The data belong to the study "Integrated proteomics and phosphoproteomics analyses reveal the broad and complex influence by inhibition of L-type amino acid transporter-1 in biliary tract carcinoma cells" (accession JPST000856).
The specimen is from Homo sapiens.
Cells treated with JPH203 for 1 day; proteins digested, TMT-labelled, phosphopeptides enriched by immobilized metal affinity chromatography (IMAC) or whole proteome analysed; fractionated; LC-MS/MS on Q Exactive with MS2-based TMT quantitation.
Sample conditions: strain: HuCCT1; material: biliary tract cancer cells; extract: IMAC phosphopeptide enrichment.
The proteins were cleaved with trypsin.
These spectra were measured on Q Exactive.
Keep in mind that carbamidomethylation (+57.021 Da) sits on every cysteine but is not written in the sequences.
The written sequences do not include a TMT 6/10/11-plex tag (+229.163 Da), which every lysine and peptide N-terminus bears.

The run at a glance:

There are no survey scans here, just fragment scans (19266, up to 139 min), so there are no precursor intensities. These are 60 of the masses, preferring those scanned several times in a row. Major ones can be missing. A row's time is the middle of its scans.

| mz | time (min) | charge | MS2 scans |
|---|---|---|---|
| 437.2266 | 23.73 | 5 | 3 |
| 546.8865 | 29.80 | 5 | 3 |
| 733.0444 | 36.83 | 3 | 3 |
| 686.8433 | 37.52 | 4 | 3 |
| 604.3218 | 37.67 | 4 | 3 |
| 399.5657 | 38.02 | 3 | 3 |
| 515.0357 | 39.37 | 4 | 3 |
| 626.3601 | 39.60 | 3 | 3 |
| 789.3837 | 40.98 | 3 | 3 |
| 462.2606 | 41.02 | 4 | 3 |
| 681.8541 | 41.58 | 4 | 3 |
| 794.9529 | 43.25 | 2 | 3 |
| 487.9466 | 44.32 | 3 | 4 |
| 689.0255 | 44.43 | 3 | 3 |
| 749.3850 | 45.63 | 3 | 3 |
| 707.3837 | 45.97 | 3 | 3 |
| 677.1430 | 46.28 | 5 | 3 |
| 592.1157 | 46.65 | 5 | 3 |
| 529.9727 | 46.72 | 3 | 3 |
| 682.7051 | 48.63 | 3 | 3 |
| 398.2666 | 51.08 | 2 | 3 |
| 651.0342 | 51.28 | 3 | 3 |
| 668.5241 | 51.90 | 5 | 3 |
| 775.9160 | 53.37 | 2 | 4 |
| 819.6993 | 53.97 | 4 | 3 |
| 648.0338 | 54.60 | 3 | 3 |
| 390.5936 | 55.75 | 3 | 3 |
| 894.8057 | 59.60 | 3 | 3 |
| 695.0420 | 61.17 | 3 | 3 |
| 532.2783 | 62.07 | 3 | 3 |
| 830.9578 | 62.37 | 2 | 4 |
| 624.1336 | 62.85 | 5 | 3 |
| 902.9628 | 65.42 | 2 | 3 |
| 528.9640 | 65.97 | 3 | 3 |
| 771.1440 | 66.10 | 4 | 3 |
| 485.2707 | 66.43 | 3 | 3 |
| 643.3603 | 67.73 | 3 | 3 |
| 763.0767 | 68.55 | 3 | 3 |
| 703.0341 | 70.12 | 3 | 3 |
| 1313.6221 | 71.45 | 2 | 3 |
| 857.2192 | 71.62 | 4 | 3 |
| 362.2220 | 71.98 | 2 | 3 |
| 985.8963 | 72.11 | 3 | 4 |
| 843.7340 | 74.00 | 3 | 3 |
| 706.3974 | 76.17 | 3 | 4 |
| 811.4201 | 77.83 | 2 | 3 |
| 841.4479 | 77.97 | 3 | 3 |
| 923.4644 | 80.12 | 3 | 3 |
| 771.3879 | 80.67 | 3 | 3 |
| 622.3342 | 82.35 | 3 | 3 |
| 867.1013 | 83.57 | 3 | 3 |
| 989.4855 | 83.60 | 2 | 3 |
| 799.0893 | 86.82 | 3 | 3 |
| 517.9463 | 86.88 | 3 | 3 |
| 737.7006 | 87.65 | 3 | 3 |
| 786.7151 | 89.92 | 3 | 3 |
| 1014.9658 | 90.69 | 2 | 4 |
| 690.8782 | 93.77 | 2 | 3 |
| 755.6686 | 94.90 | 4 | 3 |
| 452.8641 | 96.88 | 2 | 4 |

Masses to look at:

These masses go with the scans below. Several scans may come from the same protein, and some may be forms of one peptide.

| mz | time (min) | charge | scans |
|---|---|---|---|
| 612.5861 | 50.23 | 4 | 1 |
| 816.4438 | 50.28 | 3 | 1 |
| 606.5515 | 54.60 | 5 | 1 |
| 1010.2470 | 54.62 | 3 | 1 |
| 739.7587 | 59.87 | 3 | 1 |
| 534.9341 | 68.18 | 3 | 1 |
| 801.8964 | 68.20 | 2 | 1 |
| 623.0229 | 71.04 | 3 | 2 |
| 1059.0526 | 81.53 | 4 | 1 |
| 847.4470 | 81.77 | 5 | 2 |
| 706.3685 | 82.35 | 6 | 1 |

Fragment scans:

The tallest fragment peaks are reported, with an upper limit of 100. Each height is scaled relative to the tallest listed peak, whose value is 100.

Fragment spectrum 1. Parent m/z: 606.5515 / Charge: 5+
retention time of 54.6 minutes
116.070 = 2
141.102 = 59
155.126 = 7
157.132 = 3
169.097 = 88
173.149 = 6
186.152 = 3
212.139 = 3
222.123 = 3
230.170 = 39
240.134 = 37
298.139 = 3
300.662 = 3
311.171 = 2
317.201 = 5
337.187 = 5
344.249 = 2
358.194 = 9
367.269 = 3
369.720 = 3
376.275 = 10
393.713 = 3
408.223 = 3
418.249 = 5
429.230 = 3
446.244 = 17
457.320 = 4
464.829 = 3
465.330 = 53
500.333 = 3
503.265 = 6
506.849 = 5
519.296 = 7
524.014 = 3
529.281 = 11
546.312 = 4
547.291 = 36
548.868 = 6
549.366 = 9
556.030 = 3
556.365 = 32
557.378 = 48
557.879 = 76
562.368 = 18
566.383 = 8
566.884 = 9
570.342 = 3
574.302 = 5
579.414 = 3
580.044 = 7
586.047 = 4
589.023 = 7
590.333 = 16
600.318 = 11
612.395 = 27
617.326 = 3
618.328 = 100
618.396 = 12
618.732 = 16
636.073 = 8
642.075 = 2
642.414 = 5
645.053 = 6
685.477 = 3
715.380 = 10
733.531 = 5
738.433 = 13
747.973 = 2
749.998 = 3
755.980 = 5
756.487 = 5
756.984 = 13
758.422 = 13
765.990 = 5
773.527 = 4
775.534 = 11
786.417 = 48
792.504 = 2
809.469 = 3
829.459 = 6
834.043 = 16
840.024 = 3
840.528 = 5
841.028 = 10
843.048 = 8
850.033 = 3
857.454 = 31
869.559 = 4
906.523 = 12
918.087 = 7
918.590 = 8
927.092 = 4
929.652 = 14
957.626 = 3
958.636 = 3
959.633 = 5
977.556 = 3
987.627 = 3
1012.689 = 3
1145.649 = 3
Peptide call: SETAPAAPAAPAPAEKT[Phospho]PVKK, probability 0.99
Annotation: 376.275 y1 | 733.531 y2 | 367.269 y2++ | 929.652 y4 | 465.330 y4++ | 589.023 y9+++ | 645.053 y11+++ | 317.201 b1 | 446.244 b2 | 547.291 b3 | 618.328 b4 | 715.380 b5 | 786.417 b6 | 857.454 b7 | 1012.689 y5-H3PO4 | 506.849 y5-H3PO4++ | 685.477 y6-H3PO4++ | 749.998 y7-H3PO4++ | 834.043 y9-H3PO4++ | 869.559 y10-H3PO4++ | 918.087 y11-H3PO4++ | 529.281 b3-H2O | 600.318 b4-H2O | 418.249 a2 | 519.296 a3 | 590.333 a4 | 758.422 a6 | 829.459 a7 | 240.134 int. APA | 298.139 int. PAE | 311.171 int. APAA | 337.187 int. PAAP | 408.223 int. PAAPA | 230.170 cleaved tag | 918.590 y11-H3PO4++ isotope

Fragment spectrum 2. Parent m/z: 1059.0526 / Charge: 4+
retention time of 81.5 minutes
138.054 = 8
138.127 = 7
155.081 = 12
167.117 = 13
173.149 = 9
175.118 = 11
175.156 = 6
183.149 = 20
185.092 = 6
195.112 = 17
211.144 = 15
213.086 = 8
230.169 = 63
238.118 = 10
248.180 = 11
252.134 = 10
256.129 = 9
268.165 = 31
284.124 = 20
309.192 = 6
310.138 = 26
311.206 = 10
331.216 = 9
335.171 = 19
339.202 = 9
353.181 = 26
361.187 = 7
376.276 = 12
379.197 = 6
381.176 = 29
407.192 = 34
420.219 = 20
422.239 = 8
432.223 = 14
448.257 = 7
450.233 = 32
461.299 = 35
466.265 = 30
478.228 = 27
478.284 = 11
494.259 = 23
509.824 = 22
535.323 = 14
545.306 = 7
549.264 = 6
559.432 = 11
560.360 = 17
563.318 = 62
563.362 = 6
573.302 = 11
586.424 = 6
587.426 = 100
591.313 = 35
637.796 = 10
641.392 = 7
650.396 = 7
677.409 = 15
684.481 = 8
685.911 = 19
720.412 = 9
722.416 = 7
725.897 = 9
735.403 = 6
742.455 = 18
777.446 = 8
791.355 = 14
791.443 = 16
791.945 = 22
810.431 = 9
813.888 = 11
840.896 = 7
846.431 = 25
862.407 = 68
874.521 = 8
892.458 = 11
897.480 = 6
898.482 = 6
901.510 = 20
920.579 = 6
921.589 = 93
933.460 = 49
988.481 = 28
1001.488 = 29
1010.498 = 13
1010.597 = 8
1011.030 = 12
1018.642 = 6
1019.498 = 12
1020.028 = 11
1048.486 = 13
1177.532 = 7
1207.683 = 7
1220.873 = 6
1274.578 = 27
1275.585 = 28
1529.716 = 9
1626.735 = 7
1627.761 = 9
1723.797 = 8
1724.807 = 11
Peptide call: KPPGT[Phospho]PPPSALPLGAPPPDALPPGPTPEDSPSLETGSR, probability 0.90
Annotation: 175.118 y1 | 420.219 y4 | 549.264 y5 | 846.431 y8 | 933.460 y9 | 1048.486 y10 | 1177.532 y11 | 1274.578 y12 | 637.796 y12++ | 1529.716 y15 | 813.888 y16++ | 1723.797 y17 | 862.407 y17++ | 587.426 b1 | 684.481 b2 | 791.443 b11++ | 921.589 b5-H3PO4 | 461.299 b5-H3PO4++ | 1018.642 b6-H3PO4 | 509.824 b6-H3PO4++ | 650.396 b9-H3PO4++ | 685.911 b10-H3PO4++ | 725.897 b10-H2O++ | 742.455 b11-H3PO4++ | 559.432 a1 | 238.118 int. PSA-H2O | 252.134 int. PPG | 256.129 int. PSA | 268.165 int. PLG | 284.124 int. PDA | 310.138 int. PPD | 339.202 int. PLGA | 353.181 int. PPSA | 379.197 int. PPPS | 381.176 int. PPDA | 407.192 int. PPPD | 450.233 int. PPPSA | 466.265 int. PPSAL | 478.228 int. PPPDA | 494.259 int. PPDAL | 563.318 int. PPPSAL | 591.313 int. PPPDAL | 230.169 cleaved tag | 791.945 b11++ isotope | 1275.585 y12 isotope | 1724.807 y17 isotope

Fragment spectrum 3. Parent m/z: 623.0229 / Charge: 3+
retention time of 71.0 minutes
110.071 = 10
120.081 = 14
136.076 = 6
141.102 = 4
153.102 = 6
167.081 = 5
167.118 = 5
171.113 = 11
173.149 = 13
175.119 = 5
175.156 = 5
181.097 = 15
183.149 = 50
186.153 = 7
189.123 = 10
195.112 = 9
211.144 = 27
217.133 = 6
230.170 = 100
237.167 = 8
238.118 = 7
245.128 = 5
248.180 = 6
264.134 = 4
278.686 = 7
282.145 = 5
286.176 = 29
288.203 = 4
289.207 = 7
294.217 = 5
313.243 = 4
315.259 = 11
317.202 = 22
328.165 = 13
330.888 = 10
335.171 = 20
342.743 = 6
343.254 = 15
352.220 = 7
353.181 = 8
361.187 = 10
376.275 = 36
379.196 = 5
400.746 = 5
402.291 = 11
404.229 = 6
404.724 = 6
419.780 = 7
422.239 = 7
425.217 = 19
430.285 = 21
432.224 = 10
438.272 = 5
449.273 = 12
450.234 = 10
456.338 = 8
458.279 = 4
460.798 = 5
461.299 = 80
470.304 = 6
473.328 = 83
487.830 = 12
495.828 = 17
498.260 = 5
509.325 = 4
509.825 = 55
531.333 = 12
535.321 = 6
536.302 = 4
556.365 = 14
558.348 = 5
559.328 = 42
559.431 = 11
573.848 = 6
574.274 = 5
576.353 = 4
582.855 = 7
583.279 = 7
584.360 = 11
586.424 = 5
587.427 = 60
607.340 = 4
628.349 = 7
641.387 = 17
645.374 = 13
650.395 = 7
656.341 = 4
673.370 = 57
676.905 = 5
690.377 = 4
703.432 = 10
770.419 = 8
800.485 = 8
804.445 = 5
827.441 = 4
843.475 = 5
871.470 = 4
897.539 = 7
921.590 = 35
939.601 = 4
Peptide call: KPPGT[Phospho]PPPSALPLG, probability 0.99
Annotation: 189.123 y2 | 286.176 y3 | 587.427 b1 | 294.217 b1++ | 342.743 b2++ | 419.780 b4++ | 607.340 b7++ | 171.113 y2-H2O | 921.590 b5-H3PO4 | 461.299 b5-H3PO4++ | 509.825 b6-H3PO4++ | 558.348 b7-H3PO4++ | 650.395 b9-H3PO4++ | 690.377 b9-H2O++ | 559.431 a1 | 264.134 int. PPS-H2O | 282.145 int. PPS | 353.181 int. PPSA | 379.196 int. PPPS | 450.234 int. PPPSA | 230.170 cleaved tag

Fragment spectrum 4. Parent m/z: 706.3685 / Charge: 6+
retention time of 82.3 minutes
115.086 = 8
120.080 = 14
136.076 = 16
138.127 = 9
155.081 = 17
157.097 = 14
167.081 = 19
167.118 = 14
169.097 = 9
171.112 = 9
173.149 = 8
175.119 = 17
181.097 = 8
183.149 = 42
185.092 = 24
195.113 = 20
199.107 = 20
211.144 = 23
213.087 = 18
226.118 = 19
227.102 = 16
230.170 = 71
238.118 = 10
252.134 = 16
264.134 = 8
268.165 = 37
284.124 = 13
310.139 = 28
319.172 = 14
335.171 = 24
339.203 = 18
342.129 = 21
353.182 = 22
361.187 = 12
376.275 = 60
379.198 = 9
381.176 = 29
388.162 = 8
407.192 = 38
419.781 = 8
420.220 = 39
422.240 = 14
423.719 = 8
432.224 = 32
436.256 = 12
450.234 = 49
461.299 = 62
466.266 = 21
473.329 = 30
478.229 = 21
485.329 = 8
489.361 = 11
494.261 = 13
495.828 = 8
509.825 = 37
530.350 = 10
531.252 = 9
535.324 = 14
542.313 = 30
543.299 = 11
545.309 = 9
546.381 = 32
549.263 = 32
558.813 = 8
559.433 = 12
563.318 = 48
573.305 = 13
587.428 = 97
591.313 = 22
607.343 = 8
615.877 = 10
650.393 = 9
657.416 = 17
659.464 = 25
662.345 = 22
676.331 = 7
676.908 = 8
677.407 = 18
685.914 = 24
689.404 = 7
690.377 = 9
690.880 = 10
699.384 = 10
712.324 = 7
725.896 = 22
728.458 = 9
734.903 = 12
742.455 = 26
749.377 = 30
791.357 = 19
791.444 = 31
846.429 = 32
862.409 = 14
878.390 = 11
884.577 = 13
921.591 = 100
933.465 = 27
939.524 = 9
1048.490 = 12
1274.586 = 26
The same neutral mass as scan 2, in a different charge state. Shared peaks include that scan's y1, y4, y5, y8, y9, y10, y12 and y17++.
Peptide call: KPPGT[Phospho]PPPSALPLGAPPPDALPPGPTPEDSPSLETGSR, probability 0.99
Annotation: 175.119 y1 | 319.172 y3 | 420.220 y4 | 549.263 y5 | 662.345 y6 | 749.377 y7 | 846.429 y8 | 423.719 y8++ | 933.465 y9 | 1048.490 y10 | 1274.586 y12 | 862.409 y17++ | 587.428 b1 | 419.781 b4++ | 558.813 b6++ | 607.343 b7++ | 699.384 b9++ | 734.903 b10++ | 791.444 b11++ | 531.252 y5-H2O | 921.591 b5-H3PO4 | 461.299 b5-H3PO4++ | 509.825 b6-H3PO4++ | 650.393 b9-H3PO4++ | 690.377 b9-H2O++ | 685.914 b10-H3PO4++ | 725.896 b10-H2O++ | 742.455 b11-H3PO4++ | 559.433 a1 | 226.118 int. GAP | 252.134 int. PPG | 268.165 int. PLG | 284.124 int. PDA | 310.139 int. PPD | 339.203 int. PLGA | 342.129 int. PED | 353.182 int. PPSA | 379.198 int. PPPS | 381.176 int. PPDA | 407.192 int. PPPD | 436.256 int. PLGAP | 450.234 int. PPPSA | 466.266 int. PPSAL | 478.229 int. PPPDA | 494.261 int. PPDAL | 563.318 int. PPPSAL | 591.313 int. PPPDAL | 230.170 cleaved tag | 690.880 b9-H2O++ isotope

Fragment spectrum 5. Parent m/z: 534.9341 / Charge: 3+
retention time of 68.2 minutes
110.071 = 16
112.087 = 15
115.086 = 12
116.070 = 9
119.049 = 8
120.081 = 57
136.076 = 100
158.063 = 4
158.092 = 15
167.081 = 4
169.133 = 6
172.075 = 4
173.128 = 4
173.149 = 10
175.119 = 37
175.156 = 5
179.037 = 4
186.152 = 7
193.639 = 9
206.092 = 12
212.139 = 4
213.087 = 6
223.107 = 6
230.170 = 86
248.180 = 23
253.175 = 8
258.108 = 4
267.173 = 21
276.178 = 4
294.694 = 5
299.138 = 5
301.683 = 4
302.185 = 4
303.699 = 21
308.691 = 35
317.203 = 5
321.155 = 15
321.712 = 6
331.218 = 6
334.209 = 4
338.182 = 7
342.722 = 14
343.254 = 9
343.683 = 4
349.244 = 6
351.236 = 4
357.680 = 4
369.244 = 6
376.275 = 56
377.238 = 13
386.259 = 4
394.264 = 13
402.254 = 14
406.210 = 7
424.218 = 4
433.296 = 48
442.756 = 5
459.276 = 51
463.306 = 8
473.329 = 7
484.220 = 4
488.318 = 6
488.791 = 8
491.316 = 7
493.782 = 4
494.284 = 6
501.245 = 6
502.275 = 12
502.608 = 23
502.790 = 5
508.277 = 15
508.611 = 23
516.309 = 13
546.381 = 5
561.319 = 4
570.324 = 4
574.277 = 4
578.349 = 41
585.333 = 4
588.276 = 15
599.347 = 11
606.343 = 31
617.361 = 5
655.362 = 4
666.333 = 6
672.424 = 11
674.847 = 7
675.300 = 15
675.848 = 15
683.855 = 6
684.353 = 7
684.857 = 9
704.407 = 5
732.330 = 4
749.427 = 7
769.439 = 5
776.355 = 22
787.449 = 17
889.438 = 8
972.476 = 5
Peptide call: FRT[Phospho]ITSSYYR, probability 0.99
Annotation: 175.119 y1 | 338.182 y2 | 501.245 y3 | 588.276 y4 | 776.355 y6 | 889.438 y7 | 377.238 b1 | 267.173 b2++ | 357.680 b3++ | 158.092 y1-NH3 | 321.155 y2-NH3 | 484.220 y3-NH3 | 972.476 y8-H3PO4 | 516.309 b2-NH3 | 308.691 b3-H3PO4++ | 459.276 b6-H3PO4++ | 502.790 b7-H3PO4++ | 349.244 a1 | 502.275 parent-H3PO4+++ | 112.087 immonium R-NH3 | 120.081 immonium F | 136.076 immonium Y | 230.170 cleaved tag

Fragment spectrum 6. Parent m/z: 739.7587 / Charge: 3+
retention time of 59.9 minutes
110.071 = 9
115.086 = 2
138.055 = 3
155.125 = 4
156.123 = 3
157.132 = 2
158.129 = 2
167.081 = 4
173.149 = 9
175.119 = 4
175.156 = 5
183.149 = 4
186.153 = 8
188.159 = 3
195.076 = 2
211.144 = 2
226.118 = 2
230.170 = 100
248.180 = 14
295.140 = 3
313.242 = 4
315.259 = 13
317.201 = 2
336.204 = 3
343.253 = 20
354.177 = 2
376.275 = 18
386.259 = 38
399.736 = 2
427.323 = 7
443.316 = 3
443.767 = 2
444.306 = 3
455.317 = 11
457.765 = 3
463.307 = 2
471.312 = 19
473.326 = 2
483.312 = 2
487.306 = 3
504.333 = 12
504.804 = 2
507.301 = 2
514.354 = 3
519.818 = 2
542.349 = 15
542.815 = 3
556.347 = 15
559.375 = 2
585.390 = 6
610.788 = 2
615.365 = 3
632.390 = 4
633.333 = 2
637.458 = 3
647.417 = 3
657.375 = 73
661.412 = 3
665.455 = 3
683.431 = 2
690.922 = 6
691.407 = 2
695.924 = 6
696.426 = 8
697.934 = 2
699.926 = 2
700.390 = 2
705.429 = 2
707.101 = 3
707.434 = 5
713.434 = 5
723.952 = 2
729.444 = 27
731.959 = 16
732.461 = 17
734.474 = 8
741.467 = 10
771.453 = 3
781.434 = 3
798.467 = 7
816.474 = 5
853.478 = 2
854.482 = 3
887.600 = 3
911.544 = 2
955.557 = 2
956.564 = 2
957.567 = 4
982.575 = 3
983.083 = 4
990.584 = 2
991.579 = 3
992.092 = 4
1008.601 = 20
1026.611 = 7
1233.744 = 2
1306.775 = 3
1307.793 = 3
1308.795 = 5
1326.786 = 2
Peptide call: LQADPKPIS[Phospho]PQQK, probability 0.99
Annotation: 376.275 y1 | 504.333 y2 | 632.390 y3 | 729.444 y4 | 343.253 b1 | 471.312 b2 | 542.349 b3 | 657.375 b4 | 556.347 b6++ | 661.412 b8++ | 487.306 y2-NH3 | 615.365 y3-NH3 | 798.467 y5-H3PO4 | 399.736 y5-H3PO4++ | 911.544 y6-H3PO4 | 1008.601 y7-H3PO4 | 504.804 y7-H3PO4++ | 683.431 y8-H3PO4++ | 731.959 y9-H3PO4++ | 695.924 b9-H3PO4++ | 315.259 a1 | 443.316 a2 | 514.354 a3 | 707.101 parent-H3PO4+++ | 183.149 int. PI-CO | 211.144 int. PI | 226.118 int. PQ | 354.177 int. PQQ | 427.323 int. PK-CO | 455.317 int. PK | 665.455 int. PKPI | 230.170 cleaved tag | 696.426 b9-H3PO4++ isotope | 707.434 parent-H3PO4+++ isotope | 732.461 y9-H3PO4++ isotope

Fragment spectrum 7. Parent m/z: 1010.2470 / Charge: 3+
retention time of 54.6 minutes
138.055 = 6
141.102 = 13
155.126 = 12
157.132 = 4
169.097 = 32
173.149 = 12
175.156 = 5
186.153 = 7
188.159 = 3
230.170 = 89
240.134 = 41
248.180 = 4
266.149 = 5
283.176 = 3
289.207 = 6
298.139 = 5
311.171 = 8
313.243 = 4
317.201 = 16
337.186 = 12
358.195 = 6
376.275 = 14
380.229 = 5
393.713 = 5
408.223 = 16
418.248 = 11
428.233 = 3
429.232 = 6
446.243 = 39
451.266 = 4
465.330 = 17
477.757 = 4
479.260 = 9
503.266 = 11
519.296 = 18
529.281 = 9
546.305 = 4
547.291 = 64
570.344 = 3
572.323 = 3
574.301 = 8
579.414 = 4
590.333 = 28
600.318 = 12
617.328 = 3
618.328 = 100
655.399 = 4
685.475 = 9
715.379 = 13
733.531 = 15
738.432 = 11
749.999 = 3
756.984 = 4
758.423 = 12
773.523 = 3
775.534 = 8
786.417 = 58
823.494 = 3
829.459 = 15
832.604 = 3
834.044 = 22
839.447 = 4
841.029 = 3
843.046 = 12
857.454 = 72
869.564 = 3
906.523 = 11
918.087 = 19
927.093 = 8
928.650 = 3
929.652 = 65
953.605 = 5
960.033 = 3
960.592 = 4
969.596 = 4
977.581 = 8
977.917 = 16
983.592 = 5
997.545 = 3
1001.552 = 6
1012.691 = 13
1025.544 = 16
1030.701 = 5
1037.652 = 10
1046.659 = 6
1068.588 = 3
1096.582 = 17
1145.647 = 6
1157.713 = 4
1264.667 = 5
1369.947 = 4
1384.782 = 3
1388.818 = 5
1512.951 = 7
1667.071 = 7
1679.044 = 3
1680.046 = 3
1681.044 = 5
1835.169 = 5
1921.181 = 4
The same neutral mass as scan 1, in a different charge state and at about the same time. Shared peaks include that scan's b4, b5, b6, b7, y1, y2, y4 and y4++.
Peptide call: SETAPAAPAAPAPAEKT[Phospho]PVKK, probability 0.99
Annotation: 376.275 y1 | 733.531 y2 | 832.604 y3 | 929.652 y4 | 465.330 y4++ | 317.201 b1 | 446.243 b2 | 547.291 b3 | 618.328 b4 | 715.379 b5 | 786.417 b6 | 857.454 b7 | 1025.544 b9 | 1096.582 b10 | 1264.667 b12 | 960.033 b16++ | 1012.691 y5-H3PO4 | 1369.947 y6-H3PO4 | 685.475 y6-H3PO4++ | 749.999 y7-H3PO4++ | 1667.071 y9-H3PO4 | 834.044 y9-H3PO4++ | 869.564 y10-H3PO4++ | 1835.169 y11-H3PO4 | 918.087 y11-H3PO4++ | 953.605 y12-H3PO4++ | 1037.652 y14-H3PO4++ | 428.233 b2-H2O | 529.281 b3-H2O | 600.318 b4-H2O | 839.447 b7-H2O | 1001.552 b17-H3PO4++ | 289.207 a1 | 418.248 a2 | 519.296 a3 | 590.333 a4 | 758.423 a6 | 829.459 a7 | 997.545 a9 | 1068.588 a10 | 977.581 parent-H3PO4+++ | 141.102 int. AP-CO | 169.097 int. AP | 240.134 int. APA | 266.149 int. PAP | 298.139 int. PAE | 311.171 int. APAA | 337.186 int. PAAP | 408.223 int. PAAPA | 479.260 int. PAAPAA | 655.399 int. PAEK | 230.170 cleaved tag | 977.917 parent-H3PO4+++ isotope

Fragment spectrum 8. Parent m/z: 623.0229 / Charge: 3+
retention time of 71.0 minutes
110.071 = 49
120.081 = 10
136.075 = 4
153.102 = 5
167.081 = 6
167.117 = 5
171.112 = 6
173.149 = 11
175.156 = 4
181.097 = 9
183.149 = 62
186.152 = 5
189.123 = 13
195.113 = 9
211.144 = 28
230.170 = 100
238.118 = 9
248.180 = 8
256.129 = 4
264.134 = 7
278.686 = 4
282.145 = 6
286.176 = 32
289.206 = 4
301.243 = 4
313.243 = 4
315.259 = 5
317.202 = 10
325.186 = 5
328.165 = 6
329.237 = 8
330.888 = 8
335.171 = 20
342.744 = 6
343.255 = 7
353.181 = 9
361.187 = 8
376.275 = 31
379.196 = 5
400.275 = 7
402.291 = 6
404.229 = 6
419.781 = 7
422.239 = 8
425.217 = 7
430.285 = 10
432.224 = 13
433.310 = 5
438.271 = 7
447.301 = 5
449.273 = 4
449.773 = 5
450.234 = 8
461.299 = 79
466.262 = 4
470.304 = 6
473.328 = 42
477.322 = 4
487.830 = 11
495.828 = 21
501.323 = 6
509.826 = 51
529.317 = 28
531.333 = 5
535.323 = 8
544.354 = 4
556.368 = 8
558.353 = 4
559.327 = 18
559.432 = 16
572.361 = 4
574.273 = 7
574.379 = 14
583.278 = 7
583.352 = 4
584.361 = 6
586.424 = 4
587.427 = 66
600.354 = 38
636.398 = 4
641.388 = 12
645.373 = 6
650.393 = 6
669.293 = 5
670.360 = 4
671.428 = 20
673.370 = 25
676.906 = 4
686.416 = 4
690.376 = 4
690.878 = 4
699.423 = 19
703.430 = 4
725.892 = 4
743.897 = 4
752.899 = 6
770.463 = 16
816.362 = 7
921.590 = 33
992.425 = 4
Same precursor as scan 3 and at about the same time. Shared peaks include scan 3's b1, b2++, b4++, y2 and y3.
Peptide call: KPPGT[Phospho]PPPSALPLG, probability 0.99
Annotation: 189.123 y2 | 286.176 y3 | 587.427 b1 | 342.744 b2++ | 419.781 b4++ | 171.112 y2-H2O | 921.590 b5-H3PO4 | 461.299 b5-H3PO4++ | 509.826 b6-H3PO4++ | 558.353 b7-H3PO4++ | 650.393 b9-H3PO4++ | 690.376 b9-H2O++ | 725.892 b10-H2O++ | 559.432 a1 | 238.118 int. PSA-H2O | 256.129 int. PSA | 264.134 int. PPS-H2O | 282.145 int. PPS | 353.181 int. PPSA | 379.196 int. PPPS | 450.234 int. PPPSA | 466.262 int. PPSAL | 230.170 cleaved tag | 690.878 b9-H2O++ isotope

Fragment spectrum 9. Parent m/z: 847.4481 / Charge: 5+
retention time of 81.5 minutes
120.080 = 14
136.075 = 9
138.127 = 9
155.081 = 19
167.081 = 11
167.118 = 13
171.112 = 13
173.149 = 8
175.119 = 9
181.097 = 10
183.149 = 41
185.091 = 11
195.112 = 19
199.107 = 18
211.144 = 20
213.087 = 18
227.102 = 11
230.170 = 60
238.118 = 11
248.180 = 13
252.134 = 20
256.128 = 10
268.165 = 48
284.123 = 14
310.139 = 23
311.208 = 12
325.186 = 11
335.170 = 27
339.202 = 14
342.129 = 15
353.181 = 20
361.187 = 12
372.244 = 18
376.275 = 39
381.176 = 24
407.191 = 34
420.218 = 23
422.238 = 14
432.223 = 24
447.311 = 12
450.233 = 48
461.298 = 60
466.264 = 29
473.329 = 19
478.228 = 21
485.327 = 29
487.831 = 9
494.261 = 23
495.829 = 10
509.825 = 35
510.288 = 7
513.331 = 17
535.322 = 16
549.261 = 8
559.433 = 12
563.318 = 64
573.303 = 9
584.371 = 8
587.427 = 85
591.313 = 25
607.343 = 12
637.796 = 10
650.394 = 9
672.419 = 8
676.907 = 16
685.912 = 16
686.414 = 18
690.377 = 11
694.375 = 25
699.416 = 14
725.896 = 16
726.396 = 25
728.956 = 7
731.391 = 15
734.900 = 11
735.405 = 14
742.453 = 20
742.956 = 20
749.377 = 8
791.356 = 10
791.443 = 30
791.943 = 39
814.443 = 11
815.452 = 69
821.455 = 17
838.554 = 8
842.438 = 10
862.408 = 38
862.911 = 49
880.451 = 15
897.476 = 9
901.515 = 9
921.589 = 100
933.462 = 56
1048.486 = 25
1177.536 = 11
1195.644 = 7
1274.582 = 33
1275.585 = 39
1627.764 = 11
Same neutral mass as scan 2, at another charge and at about the same time. Recurring here: scan 2's y4, y5, y9, y10, y11, y12, y12++ and y17++.
Peptide call: KPPGT[Phospho]PPPSALPLGAPPPDALPPGPTPEDSPSLETGSR, probability 0.90
Annotation: 175.119 y1 | 420.218 y4 | 549.261 y5 | 749.377 y7 | 933.462 y9 | 1048.486 y10 | 1177.536 y11 | 1274.582 y12 | 637.796 y12++ | 862.408 y17++ | 587.427 b1 | 838.554 b4 | 510.288 b5++ | 607.343 b7++ | 734.900 b10++ | 791.443 b11++ | 921.589 b5-H3PO4 | 461.298 b5-H3PO4++ | 509.825 b6-H3PO4++ | 650.394 b9-H3PO4++ | 690.377 b9-H2O++ | 685.912 b10-H3PO4++ | 725.896 b10-H2O++ | 742.453 b11-H3PO4++ | 559.433 a1 | 238.118 int. PSA-H2O | 252.134 int. PPG | 256.128 int. PSA | 268.165 int. PLG | 284.123 int. PDA | 310.139 int. PPD | 339.202 int. PLGA | 342.129 int. PED | 353.181 int. PPSA | 381.176 int. PPDA | 407.191 int. PPPD | 450.233 int. PPPSA | 466.264 int. PPSAL | 478.228 int. PPPDA | 494.261 int. PPDAL | 563.318 int. PPPSAL | 591.313 int. PPPDAL | 230.170 cleaved tag | 686.414 b10-H3PO4++ isotope | 726.396 b10-H2O++ isotope | 735.405 b10++ isotope | 742.956 b11-H3PO4++ isotope | 791.943 b11++ isotope | 862.911 y17++ isotope | 1275.585 y12 isotope

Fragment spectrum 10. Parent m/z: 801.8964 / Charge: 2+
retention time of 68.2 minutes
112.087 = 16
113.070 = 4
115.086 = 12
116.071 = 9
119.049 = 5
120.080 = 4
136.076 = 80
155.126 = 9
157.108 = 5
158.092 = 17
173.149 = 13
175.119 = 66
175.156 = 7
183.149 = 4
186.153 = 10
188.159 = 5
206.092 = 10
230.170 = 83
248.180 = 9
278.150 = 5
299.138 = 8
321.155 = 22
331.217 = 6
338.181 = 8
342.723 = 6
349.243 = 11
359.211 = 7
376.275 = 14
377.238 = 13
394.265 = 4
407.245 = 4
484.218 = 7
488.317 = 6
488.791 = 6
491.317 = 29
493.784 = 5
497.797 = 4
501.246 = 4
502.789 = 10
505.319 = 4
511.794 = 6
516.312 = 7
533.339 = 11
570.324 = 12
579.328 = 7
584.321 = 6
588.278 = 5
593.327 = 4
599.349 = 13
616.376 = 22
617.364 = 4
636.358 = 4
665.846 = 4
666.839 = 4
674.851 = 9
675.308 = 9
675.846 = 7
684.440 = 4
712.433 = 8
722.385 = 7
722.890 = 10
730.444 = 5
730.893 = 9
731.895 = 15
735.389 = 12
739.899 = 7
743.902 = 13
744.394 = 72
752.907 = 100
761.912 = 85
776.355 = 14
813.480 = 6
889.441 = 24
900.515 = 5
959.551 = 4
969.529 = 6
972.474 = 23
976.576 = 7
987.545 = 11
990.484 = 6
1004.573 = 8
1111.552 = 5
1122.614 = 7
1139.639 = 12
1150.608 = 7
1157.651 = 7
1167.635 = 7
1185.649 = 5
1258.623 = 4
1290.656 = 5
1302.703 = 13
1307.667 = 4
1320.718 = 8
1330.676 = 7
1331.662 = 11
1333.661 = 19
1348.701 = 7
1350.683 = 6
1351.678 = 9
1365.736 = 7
The same neutral mass as scan 5, in a different charge state and at about the same time. The peaks in common include that scan's b1, y1, y2, y3, y4, y6 and y7.
Peptide call: FRT[Phospho]ITSSYYR, probability 0.98
Annotation: 175.119 y1 | 338.181 y2 | 501.246 y3 | 588.278 y4 | 675.308 y5 | 776.355 y6 | 889.441 y7 | 377.238 b1 | 533.339 b2 | 157.108 y1-H2O | 158.092 y1-NH3 | 321.155 y2-NH3 | 484.218 y3-NH3 | 972.474 y8-H3PO4 | 516.312 b2-NH3 | 616.376 b3-H3PO4 | 1004.573 b7-H3PO4 | 502.789 b7-H3PO4++ | 1167.635 b8-H3PO4 | 584.321 b8-H3PO4++ | 665.846 b9-H3PO4++ | 349.243 a1 | 752.907 parent-H3PO4++ | 112.087 immonium R-NH3 | 120.080 immonium F | 136.076 immonium Y | 230.170 cleaved tag

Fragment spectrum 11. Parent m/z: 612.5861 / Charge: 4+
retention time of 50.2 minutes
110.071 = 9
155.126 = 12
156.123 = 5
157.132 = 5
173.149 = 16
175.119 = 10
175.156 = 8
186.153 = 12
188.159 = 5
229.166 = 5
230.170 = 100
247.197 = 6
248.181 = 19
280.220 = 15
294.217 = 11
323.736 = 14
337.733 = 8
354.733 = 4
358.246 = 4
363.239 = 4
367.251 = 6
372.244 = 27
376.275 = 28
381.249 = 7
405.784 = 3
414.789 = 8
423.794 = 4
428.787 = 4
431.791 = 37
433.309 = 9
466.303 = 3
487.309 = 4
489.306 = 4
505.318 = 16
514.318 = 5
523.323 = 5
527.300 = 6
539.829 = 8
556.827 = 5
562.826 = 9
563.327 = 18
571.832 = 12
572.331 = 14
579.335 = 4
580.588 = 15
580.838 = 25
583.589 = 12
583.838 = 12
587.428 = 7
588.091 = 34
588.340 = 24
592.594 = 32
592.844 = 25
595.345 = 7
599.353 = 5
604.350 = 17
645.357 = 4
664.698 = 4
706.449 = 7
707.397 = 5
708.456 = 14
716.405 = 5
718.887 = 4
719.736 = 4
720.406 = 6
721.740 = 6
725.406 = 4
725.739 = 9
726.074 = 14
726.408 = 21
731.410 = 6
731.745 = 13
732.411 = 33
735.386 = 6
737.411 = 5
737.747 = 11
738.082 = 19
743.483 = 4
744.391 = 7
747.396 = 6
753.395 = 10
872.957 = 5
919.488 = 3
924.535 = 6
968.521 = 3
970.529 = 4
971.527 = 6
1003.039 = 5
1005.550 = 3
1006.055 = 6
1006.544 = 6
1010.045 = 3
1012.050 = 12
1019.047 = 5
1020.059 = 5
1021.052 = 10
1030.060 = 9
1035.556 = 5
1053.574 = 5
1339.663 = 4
Peptide call: KSS[Phospho]LGNDETDKEK, probability 0.90; or KS[Phospho]SLGNDETDKEK, probability 0.05
The peaks do not settle the modification site.
Annotation (best match): 376.275 y1 | 505.318 y2 | 431.791 y3++ | 489.306 y4++ | 539.829 y5++ | 604.350 y6++ | 718.887 y8++ | 747.396 y9++ | 587.428 b1 | 294.217 b1++ | 337.733 b2++ | 487.309 y2-H2O | 595.345 y6-H2O++ | 743.483 b3-H3PO4 | 372.244 b3-H3PO4++ | 428.787 b4-H3PO4++ | 514.318 b6-H3PO4++ | 571.832 b7-H3PO4++ | 744.391 b10-H3PO4++ | 588.091 parent-H3PO4++++ | 230.170 cleaved tag | 572.331 b7-H3PO4++ isotope | 588.340 parent-H3PO4++++ isotope

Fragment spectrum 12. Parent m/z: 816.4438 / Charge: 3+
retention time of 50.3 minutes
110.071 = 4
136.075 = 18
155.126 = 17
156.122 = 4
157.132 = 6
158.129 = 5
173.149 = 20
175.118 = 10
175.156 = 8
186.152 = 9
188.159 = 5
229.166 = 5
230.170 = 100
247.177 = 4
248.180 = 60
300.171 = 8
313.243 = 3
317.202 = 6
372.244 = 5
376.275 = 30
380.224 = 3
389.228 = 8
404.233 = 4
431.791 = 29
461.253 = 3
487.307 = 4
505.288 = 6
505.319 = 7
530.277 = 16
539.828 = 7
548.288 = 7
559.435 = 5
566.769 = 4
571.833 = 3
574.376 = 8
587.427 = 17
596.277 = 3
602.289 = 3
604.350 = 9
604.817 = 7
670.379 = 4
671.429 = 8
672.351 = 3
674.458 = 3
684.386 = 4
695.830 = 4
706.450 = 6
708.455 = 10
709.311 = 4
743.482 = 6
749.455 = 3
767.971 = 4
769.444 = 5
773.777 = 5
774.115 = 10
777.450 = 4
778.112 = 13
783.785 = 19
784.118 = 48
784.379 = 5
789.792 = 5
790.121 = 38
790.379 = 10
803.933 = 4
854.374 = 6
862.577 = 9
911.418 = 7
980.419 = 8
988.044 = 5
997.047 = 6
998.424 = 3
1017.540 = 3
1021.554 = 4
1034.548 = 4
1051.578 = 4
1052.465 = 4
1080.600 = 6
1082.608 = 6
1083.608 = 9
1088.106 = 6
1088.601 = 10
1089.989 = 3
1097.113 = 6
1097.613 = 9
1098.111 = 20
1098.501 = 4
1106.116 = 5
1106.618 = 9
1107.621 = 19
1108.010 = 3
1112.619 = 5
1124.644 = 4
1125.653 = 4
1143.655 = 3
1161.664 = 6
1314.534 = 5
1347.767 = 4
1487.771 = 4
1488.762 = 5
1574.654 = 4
The same neutral mass as scan 11, in a different charge state and at about the same time. Shared peaks include scan 11's b1, y1, y2, y3++, y5++ and y6++.
Peptide call: KSS[Phospho]LGNDETDKEK, probability 0.95
Annotation: 376.275 y1 | 505.319 y2 | 862.577 y3 | 431.791 y3++ | 539.828 y5++ | 604.350 y6++ | 803.933 y10++ | 587.427 b1 | 674.458 b2 | 487.307 y2-H2O | 743.482 b3-H3PO4 | 372.244 b3-H3PO4++ | 571.833 b7-H3PO4++ | 1487.771 b10-H3PO4 | 784.379 b10-H2O++ | 559.435 a1 | 783.785 parent-H3PO4+++ | 230.170 cleaved tag | 784.118 parent-H3PO4+++ isotope | 1488.762 b10-H3PO4 isotope

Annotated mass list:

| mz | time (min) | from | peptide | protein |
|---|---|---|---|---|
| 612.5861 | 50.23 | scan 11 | KSS[Phospho]LGNDETDKEK (site uncertain) | COBL |
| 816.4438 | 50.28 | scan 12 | KSS[Phospho]LGNDETDKEK | COBL |
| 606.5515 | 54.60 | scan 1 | SETAPAAPAAPAPAEKT[Phospho]PVKK | H1-4 |
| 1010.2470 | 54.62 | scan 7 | SETAPAAPAAPAPAEKT[Phospho]PVKK | H1-4 |
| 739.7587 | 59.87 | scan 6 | LQADPKPIS[Phospho]PQQK | COBL |
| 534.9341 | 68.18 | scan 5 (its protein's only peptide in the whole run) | FRT[Phospho]ITSSYYR | RAB1A (or a close relative) (rests on one peptide) |
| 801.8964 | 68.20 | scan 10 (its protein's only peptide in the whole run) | FRT[Phospho]ITSSYYR | RAB1A (or a close relative) (rests on one peptide) |
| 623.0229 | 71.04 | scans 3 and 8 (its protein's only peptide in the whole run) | KPPGT[Phospho]PPPSALPLG | GORASP1 (rests on one peptide) |
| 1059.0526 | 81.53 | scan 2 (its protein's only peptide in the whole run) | KPPGT[Phospho]PPPSALPLGAPPPDALPPGPTPEDSPSLETGSR | GORASP1 (rests on one peptide) |
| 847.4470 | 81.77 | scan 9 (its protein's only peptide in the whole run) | KPPGT[Phospho]PPPSALPLGAPPPDALPPGPTPEDSPSLETGSR | GORASP1 (rests on one peptide) |
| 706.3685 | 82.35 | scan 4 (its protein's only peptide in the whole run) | KPPGT[Phospho]PPPSALPLGAPPPDALPPGPTPEDSPSLETGSR | GORASP1 (rests on one peptide) |

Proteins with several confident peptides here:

- Scans 2, 3, 4, 8 and 9: 2 peptides of Golgi reassembly-stacking protein 1 (GORASP1, Q9BQQ3). These scans cover residues 212-249 of its 440 residues.
- Scans 6, 11 and 12: 2 peptides of Protein cordon-bleu (COBL, O75128). These scans cover residues 233-245 and 807-819 of its 1261 residues.